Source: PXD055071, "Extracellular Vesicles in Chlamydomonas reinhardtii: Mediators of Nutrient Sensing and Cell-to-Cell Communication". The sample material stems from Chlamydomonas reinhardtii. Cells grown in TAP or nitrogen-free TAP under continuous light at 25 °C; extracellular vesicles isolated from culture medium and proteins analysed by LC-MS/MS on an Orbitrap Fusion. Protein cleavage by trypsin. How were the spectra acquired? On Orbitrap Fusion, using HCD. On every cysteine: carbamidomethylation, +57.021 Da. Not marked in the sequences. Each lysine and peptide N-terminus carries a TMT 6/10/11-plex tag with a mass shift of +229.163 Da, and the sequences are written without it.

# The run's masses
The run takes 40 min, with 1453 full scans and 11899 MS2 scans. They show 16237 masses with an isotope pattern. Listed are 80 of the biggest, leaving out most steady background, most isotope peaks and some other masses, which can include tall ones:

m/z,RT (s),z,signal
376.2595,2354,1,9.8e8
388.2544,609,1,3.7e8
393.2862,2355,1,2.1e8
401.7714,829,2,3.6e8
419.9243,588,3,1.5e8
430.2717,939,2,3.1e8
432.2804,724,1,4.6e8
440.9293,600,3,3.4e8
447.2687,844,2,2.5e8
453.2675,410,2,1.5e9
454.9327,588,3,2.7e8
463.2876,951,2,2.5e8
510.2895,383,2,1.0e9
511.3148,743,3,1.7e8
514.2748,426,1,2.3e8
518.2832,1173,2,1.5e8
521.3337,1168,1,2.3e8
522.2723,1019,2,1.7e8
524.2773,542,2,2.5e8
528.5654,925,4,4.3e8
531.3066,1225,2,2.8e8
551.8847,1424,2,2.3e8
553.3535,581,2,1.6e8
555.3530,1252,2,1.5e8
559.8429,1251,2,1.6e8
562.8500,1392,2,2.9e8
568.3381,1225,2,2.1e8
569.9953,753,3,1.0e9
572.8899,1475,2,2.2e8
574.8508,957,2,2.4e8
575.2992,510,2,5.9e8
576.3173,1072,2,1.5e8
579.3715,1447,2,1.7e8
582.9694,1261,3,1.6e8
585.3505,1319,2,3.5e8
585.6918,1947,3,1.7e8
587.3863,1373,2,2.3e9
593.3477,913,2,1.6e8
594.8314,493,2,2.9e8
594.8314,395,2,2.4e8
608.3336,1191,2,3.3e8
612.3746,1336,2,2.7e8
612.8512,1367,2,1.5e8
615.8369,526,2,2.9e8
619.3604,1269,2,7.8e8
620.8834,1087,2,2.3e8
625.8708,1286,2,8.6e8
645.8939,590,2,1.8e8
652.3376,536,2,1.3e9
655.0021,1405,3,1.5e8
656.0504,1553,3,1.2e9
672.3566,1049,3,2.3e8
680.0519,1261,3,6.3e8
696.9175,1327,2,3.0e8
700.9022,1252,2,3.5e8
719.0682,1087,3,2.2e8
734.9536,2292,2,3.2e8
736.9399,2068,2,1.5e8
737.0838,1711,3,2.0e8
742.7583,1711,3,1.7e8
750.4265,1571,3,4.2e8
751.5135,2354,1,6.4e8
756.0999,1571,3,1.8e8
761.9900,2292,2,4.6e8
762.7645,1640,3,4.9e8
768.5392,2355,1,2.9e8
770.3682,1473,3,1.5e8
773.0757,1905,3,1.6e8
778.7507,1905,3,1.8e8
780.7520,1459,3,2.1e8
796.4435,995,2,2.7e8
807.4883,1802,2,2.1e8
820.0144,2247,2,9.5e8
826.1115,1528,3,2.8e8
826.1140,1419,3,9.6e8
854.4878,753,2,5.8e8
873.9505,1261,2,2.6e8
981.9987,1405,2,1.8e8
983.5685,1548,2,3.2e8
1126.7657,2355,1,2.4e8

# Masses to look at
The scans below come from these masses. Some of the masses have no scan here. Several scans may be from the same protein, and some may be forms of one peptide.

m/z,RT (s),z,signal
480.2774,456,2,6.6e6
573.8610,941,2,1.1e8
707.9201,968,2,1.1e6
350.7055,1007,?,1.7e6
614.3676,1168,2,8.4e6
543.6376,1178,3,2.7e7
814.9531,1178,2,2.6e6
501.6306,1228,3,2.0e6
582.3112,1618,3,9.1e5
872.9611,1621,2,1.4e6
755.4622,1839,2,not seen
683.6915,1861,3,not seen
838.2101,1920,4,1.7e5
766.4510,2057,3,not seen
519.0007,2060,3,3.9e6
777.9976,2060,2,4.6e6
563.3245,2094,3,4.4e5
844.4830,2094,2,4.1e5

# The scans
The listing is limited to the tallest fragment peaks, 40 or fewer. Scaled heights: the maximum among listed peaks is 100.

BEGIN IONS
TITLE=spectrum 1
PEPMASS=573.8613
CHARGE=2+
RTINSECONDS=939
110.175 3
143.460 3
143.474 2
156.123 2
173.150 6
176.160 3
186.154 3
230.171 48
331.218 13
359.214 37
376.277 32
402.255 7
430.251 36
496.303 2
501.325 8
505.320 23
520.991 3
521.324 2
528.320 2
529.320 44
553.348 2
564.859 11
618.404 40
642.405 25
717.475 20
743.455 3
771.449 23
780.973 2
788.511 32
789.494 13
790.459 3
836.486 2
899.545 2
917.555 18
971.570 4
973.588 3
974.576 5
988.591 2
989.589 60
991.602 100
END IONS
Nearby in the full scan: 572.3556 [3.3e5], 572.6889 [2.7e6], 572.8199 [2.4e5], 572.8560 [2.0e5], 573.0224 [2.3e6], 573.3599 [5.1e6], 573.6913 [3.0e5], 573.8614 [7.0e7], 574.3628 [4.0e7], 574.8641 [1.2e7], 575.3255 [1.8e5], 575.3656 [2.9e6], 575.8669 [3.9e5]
Peptide call: not identified

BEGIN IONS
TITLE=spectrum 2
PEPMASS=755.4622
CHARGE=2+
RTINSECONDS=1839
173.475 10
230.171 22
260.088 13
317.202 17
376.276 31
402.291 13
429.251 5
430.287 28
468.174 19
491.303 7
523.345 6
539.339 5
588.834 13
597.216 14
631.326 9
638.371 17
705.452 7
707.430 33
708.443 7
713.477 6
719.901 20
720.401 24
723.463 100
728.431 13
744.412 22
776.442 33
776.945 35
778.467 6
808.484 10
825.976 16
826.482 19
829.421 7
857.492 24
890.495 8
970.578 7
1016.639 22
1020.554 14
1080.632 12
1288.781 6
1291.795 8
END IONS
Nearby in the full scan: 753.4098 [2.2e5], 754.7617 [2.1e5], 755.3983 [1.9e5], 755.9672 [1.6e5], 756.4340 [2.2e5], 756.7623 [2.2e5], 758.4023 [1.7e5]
Peptide call: SIPTIM(+15.99)VFK - very high, 99%
Labelled peaks: 376.276 [y1] | 523.345 [y2] | 1080.632 [y7] | 317.202 [b1] | 430.287 [b2] | 705.452 [y4-CH4SO] | 1016.639 [y7-CH4SO] | 723.463 [b5-H2O] | 402.291 [a2] | 230.171 [tag ion]

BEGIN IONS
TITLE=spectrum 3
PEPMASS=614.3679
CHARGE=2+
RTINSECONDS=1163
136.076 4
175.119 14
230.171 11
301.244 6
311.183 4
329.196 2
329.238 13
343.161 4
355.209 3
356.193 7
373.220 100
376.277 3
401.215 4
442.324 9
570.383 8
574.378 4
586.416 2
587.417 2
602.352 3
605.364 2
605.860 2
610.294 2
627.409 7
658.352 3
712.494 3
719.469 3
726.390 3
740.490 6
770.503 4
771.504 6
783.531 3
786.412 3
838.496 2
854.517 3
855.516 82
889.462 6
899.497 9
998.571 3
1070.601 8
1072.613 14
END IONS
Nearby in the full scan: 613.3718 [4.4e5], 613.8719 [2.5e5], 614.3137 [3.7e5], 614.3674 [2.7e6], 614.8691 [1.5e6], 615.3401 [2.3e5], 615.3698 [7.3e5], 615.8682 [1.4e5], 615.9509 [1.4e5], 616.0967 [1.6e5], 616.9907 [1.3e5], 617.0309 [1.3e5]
Peptide call: VLQGIDPTR - very high, 99%
Labelled peaks: 175.119 [y1] | 373.220 [y3] | 658.352 [y6] | 786.412 [y7] | 899.497 [y8] | 329.238 [b1] | 442.324 [b2] | 570.383 [b3] | 627.409 [b4] | 740.490 [b5] | 855.516 [b6] | 355.209 [y3-H2O] | 356.193 [y3-NH3] | 838.496 [b6-NH3] | 301.244 [a1] | 712.494 [a5] | 605.364 [precursor-H2O 2+] | 605.860 [precursor-NH3 2+] | 230.171 [tag ion]

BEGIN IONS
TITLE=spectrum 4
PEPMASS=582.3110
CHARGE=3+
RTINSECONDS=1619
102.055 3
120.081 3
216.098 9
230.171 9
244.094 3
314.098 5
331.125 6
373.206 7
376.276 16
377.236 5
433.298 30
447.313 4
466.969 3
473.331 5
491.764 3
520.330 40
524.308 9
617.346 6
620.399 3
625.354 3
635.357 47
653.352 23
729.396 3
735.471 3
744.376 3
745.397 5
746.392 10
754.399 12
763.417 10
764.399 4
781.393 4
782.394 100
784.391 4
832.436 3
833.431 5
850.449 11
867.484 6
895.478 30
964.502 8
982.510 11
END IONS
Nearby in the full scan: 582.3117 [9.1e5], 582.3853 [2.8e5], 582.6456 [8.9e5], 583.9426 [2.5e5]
Peptide call: FFEEISQDSGK - very high, 99%
Labelled peaks: 376.276 [y1] | 433.298 [y2] | 520.330 [y3] | 635.357 [y4] | 763.417 [y5] | 850.449 [y6] | 377.236 [b1] | 524.308 [b2] | 653.352 [b3] | 782.394 [b4] | 895.478 [b5] | 982.510 [b6] | 617.346 [y4-H2O] | 746.392 [y5-NH3] | 373.206 [y5-H2O 2+] | 832.436 [y6-H2O] | 964.502 [b6-H2O] | 625.354 [a3] | 754.399 [a4] | 867.484 [a5] | 216.098 [internal SQ] | 244.094 [internal QD] | 331.125 [internal SQD] | 102.055 [immonium E] | 120.081 [immonium F] | 230.171 [tag ion]

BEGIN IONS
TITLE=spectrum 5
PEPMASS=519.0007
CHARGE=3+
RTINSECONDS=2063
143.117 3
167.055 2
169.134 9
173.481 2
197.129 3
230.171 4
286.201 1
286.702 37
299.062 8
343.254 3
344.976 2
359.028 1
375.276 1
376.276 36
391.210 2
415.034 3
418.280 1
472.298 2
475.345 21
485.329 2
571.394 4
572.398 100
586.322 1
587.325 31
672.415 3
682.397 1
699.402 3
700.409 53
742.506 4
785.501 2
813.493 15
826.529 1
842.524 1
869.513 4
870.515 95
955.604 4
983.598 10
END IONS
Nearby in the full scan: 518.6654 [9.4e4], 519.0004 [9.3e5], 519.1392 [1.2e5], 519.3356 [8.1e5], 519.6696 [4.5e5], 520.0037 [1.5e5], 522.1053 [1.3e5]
Peptide call: IEDLIGIPVK - very high, 99%
Labelled peaks: 376.276 [y1] | 475.345 [y2] | 572.398 [y3] | 286.702 [y3 2+] | 742.506 [y5] | 343.254 [b1] | 472.298 [b2] | 587.325 [b3] | 700.409 [b4] | 813.493 [b5] | 870.515 [b6] | 983.598 [b7] | 682.397 [b4-H2O] | 672.415 [a4] | 785.501 [a5] | 842.524 [a6] | 955.604 [a7] | 169.134 [internal PV-CO] | 197.129 [internal PV] | 230.171 [tag ion]

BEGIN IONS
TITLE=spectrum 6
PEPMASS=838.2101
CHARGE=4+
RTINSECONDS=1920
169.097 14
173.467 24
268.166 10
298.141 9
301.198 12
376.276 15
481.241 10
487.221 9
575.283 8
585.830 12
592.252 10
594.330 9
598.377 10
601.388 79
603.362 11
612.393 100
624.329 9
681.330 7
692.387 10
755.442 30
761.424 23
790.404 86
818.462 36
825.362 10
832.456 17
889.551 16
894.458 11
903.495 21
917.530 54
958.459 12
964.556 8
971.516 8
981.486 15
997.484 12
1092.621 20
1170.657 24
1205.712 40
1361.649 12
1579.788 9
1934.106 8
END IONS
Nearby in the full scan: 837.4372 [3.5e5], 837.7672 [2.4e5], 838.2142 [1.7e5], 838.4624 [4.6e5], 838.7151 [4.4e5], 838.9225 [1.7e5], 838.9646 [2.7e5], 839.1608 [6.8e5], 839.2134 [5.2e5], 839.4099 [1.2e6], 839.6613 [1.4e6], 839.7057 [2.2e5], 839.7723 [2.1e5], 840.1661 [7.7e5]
Peptide call: unidentified

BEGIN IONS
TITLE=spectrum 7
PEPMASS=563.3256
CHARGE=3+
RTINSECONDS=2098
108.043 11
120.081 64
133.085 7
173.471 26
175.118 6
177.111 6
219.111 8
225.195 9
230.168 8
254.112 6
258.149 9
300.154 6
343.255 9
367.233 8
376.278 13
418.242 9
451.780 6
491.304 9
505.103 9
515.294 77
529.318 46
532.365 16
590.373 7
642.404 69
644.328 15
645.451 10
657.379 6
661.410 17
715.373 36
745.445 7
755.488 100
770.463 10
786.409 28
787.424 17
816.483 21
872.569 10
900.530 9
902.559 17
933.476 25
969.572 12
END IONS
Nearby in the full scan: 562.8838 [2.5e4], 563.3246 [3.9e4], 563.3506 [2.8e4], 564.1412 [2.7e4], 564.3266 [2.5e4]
Peptide call: LADILFAAEPGSVR - very high, 99%
Labelled peaks: 175.118 [y1] | 418.242 [y4] | 515.294 [y5] | 258.149 [y5 2+] | 644.328 [y6] | 715.373 [y7] | 786.409 [y8] | 933.476 [y9] | 343.255 [b1] | 529.318 [b3] | 642.404 [b4] | 755.488 [b5] | 902.559 [b6] | 219.111 [internal FA] | 300.154 [internal ADI] | 120.081 [immonium F] | 230.168 [tag ion]

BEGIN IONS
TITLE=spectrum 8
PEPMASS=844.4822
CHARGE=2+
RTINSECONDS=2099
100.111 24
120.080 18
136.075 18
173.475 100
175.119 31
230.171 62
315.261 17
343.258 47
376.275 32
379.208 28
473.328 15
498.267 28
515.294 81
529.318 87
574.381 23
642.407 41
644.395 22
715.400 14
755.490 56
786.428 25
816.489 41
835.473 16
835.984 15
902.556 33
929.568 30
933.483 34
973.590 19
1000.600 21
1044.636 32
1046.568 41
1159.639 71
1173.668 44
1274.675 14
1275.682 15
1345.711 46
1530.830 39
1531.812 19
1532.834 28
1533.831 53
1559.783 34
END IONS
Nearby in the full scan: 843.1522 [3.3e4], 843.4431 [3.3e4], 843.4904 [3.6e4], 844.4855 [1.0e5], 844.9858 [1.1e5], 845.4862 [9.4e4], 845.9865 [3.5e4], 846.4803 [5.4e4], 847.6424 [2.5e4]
Same neutral mass as scan 7, at another charge and at about the same time. Recurring here: that scan's b1, b3, b4, b5, b6, y1, y5 and y9.
Peptide call: LADILFAAEPGSVR - very high, 99%
Labelled peaks: 175.119 [y1] | 515.294 [y5] | 933.483 [y9] | 1046.568 [y10] | 1159.639 [y11] | 1274.675 [y12] | 1345.711 [y13] | 343.258 [b1] | 529.318 [b3] | 642.407 [b4] | 755.490 [b5] | 902.556 [b6] | 973.590 [b7] | 1044.636 [b8] | 1173.668 [b9] | 498.267 [y5-NH3] | 315.261 [a1] | 835.473 [precursor-H2O 2+] | 835.984 [precursor-NH3 2+] | 120.080 [immonium F] | 230.171 [tag ion] | 1275.682 [y12 M+1]

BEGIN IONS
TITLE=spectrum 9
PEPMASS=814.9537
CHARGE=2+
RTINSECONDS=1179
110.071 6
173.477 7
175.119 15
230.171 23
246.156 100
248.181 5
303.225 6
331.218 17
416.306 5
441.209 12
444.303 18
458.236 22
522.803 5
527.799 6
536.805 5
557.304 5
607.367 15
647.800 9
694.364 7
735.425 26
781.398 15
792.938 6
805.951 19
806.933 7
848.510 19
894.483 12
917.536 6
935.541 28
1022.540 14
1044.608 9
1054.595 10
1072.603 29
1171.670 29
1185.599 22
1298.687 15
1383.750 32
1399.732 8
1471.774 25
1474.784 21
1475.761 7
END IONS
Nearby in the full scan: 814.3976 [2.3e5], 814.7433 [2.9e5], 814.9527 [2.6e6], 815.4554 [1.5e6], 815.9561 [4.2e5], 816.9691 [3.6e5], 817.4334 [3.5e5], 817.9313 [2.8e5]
Peptide call: TLYQLSHVPDAR - very high, 99%
Labelled peaks: 175.119 [y1] | 246.156 [y2] | 458.236 [y4] | 557.304 [y5] | 694.364 [y6] | 781.398 [y7] | 894.483 [y8] | 1022.540 [y9] | 1185.599 [y10] | 1298.687 [y11] | 331.218 [b1] | 444.303 [b2] | 607.367 [b3] | 735.425 [b4] | 848.510 [b5] | 935.541 [b6] | 1072.603 [b7] | 536.805 [b7 2+] | 1171.670 [b8] | 1383.750 [b10] | 441.209 [y4-NH3] | 917.536 [b6-H2O] | 1054.595 [b7-H2O] | 527.799 [b7-H2O 2+] | 303.225 [a1] | 416.306 [a2] | 1044.608 [a7] | 805.951 [precursor-H2O 2+] | 110.071 [immonium H] | 230.171 [tag ion]

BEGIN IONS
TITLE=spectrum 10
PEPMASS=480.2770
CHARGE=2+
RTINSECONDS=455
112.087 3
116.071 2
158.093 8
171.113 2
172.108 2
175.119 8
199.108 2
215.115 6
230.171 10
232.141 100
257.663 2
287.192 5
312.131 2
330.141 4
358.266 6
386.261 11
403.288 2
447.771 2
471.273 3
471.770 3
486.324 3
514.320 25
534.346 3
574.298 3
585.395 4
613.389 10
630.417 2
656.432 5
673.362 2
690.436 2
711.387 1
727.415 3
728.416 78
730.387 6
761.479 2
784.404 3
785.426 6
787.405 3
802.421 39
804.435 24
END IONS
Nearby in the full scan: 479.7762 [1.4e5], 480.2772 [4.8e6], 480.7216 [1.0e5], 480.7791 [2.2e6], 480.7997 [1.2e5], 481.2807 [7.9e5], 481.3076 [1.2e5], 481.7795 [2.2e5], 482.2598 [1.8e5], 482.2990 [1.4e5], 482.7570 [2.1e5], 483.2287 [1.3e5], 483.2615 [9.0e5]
Peptide call: GVQVDGR - very high, 99%
Labelled peaks: 175.119 [y1] | 232.141 [y2] | 574.298 [y5] | 673.362 [y6] | 287.192 [b1] | 386.261 [b2] | 514.320 [b3] | 613.389 [b4] | 728.416 [b5] | 158.093 [y1-NH3] | 215.115 [y2-NH3] | 330.141 [y3-NH3] | 711.387 [b5-NH3] | 358.266 [a2] | 486.324 [a3] | 585.395 [a4] | 471.273 [precursor-H2O 2+] | 112.087 [immonium R-NH3] | 230.171 [tag ion] | 471.770 [precursor-H2O 2+ M+1]

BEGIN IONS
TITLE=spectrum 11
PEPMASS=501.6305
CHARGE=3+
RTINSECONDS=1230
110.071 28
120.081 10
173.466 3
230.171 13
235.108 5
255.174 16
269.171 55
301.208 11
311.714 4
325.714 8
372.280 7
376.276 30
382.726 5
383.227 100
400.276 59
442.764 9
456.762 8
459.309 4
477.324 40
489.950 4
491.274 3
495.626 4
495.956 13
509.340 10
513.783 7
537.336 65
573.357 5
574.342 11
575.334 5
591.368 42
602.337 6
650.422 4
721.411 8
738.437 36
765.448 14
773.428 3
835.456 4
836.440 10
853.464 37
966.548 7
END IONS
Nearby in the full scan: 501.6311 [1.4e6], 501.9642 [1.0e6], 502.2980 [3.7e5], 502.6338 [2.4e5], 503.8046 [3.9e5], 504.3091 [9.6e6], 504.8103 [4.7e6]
Peptide call: AVHLDFNTK - very high, 99%
Labelled peaks: 376.276 [y1] | 477.324 [y2] | 591.368 [y3] | 738.437 [y4] | 853.464 [y5] | 966.548 [y6] | 301.208 [b1] | 400.276 [b2] | 537.336 [b3] | 269.171 [b3 2+] | 650.422 [b4] | 325.714 [b4 2+] | 765.448 [b5] | 383.227 [b5 2+] | 456.762 [b6 2+] | 513.783 [b7 2+] | 459.309 [y2-H2O] | 573.357 [y3-H2O] | 574.342 [y3-NH3] | 721.411 [y4-NH3] | 835.456 [y5-H2O] | 836.440 [y5-NH3] | 372.280 [a2] | 509.340 [a3] | 495.626 [precursor-H2O 3+] | 495.956 [precursor-NH3 3+] | 110.071 [immonium H] | 120.081 [immonium F] | 230.171 [tag ion]

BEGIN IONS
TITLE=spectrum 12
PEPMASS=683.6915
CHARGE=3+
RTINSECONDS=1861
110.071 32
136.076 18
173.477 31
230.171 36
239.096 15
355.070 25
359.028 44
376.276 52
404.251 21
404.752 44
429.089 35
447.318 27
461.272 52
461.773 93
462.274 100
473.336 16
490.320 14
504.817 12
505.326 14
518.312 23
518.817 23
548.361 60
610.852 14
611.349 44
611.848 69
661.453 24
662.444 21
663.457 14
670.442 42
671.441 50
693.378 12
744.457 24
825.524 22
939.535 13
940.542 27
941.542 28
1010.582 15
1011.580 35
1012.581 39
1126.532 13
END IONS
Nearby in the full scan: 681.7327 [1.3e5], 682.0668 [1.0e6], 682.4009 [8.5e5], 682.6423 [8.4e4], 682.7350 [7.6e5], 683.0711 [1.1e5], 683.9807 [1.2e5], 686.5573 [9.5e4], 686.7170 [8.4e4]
Peptide call: FAYDVEGDIAAYEK - high, 90%
Labelled peaks: 376.276 [y1] | 505.326 [y2] | 462.274 [y6 2+] | 611.349 [b3] | 1126.532 [b8] | 136.076 [immonium Y] | 230.171 [tag ion]

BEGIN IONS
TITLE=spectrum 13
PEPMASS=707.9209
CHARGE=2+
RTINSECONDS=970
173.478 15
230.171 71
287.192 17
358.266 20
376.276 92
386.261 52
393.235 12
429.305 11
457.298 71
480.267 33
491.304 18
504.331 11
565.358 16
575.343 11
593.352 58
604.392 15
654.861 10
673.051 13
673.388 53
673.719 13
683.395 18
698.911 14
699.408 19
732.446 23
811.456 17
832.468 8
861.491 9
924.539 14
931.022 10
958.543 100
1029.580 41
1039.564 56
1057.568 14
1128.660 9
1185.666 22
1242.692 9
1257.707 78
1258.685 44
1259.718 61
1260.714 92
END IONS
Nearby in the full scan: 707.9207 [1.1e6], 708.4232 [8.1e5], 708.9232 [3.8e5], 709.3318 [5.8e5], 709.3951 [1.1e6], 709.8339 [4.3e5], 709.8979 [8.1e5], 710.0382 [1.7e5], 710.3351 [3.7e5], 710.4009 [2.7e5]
Peptide call: GVAPEQLDK - very high, 99%
Labelled peaks: 376.276 [y1] | 491.304 [y2] | 604.392 [y3] | 732.446 [y4] | 861.491 [y5] | 958.543 [y6] | 1029.580 [y7] | 1128.660 [y8] | 287.192 [b1] | 386.261 [b2] | 457.298 [b3] | 683.395 [b5] | 811.456 [b6] | 924.539 [b7] | 1039.564 [b8] | 358.266 [a2] | 429.305 [a3] | 698.911 [precursor-H2O 2+] | 699.408 [precursor-NH3 2+] | 230.171 [tag ion]

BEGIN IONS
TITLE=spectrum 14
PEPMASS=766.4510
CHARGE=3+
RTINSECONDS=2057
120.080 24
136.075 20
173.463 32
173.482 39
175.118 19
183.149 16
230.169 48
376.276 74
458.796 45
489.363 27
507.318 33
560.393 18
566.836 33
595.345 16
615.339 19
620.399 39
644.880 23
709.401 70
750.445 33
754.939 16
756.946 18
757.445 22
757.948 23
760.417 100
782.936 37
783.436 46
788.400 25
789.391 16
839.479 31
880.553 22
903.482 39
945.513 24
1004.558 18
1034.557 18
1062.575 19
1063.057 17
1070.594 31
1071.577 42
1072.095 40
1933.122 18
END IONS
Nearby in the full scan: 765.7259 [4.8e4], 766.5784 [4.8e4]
Peptide call: TKLDTDGVEFLLMK - very high, 99%
Labelled peaks: 376.276 [y1] | 507.318 [y2] | 620.399 [y3] | 880.553 [y5] | 458.796 [b4 2+] | 566.836 [b6 2+] | 595.345 [b7 2+] | 644.880 [b8 2+] | 709.401 [b9 2+] | 782.936 [b10 2+] | 839.479 [b11 2+] | 120.080 [immonium F] | 230.169 [tag ion] | 783.436 [b10 2+ M+1]

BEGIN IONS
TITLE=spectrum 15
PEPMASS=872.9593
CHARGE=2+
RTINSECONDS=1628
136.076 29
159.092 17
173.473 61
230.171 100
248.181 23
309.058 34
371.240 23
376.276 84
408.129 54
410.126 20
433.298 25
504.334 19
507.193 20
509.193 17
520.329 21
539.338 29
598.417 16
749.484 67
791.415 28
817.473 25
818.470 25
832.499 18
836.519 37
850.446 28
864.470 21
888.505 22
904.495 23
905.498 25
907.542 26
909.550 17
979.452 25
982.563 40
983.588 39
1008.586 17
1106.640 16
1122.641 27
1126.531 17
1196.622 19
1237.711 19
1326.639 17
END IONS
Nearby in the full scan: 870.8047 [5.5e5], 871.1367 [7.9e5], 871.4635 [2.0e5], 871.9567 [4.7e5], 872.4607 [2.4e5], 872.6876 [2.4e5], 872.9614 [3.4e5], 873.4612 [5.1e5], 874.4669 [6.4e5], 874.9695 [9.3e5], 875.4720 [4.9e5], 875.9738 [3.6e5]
The same neutral mass as scan 4, in a different charge state and at about the same time. The peaks in common include that scan's y1, y2, y3 and y6.
Peptide call: FFEEISQDSGK - high, 90%
Labelled peaks: 376.276 [y1] | 433.298 [y2] | 520.329 [y3] | 850.446 [y6] | 230.171 [tag ion]

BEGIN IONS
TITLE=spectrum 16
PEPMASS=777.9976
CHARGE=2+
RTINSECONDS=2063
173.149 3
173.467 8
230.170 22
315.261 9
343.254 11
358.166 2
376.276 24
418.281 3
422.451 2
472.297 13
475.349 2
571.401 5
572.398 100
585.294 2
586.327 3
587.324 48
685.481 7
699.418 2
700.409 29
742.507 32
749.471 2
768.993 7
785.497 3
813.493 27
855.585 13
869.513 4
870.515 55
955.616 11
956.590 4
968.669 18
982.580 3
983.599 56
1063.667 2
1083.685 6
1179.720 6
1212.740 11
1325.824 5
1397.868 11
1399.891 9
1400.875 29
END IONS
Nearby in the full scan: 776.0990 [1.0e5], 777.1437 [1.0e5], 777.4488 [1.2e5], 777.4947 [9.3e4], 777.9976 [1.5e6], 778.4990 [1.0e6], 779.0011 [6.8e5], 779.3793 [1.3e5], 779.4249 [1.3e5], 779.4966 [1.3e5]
The same neutral mass as scan 5, at another charge and at about the same time. Shared peaks include that scan's b4, b5, b6, b7, y1, y2, y3 and y5.
Peptide call: IEDLIGIPVK - very high, 99%
Labelled peaks: 376.276 [y1] | 475.349 [y2] | 572.398 [y3] | 685.481 [y4] | 742.507 [y5] | 855.585 [y6] | 968.669 [y7] | 1212.740 [y9] | 343.254 [b1] | 472.297 [b2] | 587.324 [b3] | 700.409 [b4] | 813.493 [b5] | 870.515 [b6] | 983.599 [b7] | 1179.720 [b9] | 315.261 [a1] | 785.497 [a5] | 768.993 [precursor-H2O 2+] | 230.170 [tag ion]

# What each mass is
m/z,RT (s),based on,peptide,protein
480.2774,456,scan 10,GVQVDGR,PURA
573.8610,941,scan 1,unassigned,-
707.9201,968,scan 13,GVAPEQLDK,Galactokinase (A0A2K3CR25)
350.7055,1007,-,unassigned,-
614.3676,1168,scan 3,VLQGIDPTR,SAM domain-containing protein (A0A2K3CW66)
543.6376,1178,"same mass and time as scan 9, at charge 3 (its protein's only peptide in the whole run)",TLYQLSHVPDAR,Rhodanese domain-containing protein (A0A2K3E6L6) (rests on one peptide)
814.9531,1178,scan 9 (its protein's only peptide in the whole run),TLYQLSHVPDAR,Rhodanese domain-containing protein (A0A2K3E6L6) (rests on one peptide)
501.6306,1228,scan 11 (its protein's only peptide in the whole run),AVHLDFNTK,Acetohydroxy-acid reductoisomerase (A8IAT4) (rests on one peptide)
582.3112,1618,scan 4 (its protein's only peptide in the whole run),FFEEISQDSGK,Eukaryotic release factor 1 (Q8VZZ5) (rests on one peptide)
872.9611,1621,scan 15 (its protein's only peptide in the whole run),FFEEISQDSGK,Eukaryotic release factor 1 (Q8VZZ5) (rests on one peptide)
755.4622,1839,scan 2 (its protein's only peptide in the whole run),SIPTIM(+15.99)VFK,TRXM (rests on one peptide)
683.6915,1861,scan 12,FAYDVEGDIAAYEK,PURA
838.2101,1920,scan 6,unassigned,-
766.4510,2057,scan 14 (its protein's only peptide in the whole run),TKLDTDGVEFLLMK,Uncharacterized protein (A8IW48) (rests on one peptide)
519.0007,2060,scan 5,IEDLIGIPVK,PURA
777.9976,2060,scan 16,IEDLIGIPVK,PURA
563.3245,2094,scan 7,LADILFAAEPGSVR,Galactokinase (A0A2K3CR25)
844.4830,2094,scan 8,LADILFAAEPGSVR,Galactokinase (A0A2K3CR25)

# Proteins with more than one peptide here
- Scans 5, 10, 12 and 16: 3 peptides of Adenylosuccinate synthetase, chloroplastic (PURA, A8IW34). These scans cover residues 123-129, 211-224 and 434-443 of its 463 residues.
- Scans 7, 8 and 13: 2 peptides of Galactokinase (CHLRE_17g732300v5, A0A2K3CR25). These scans cover residues 189-197 and 348-361 of its 518 residues.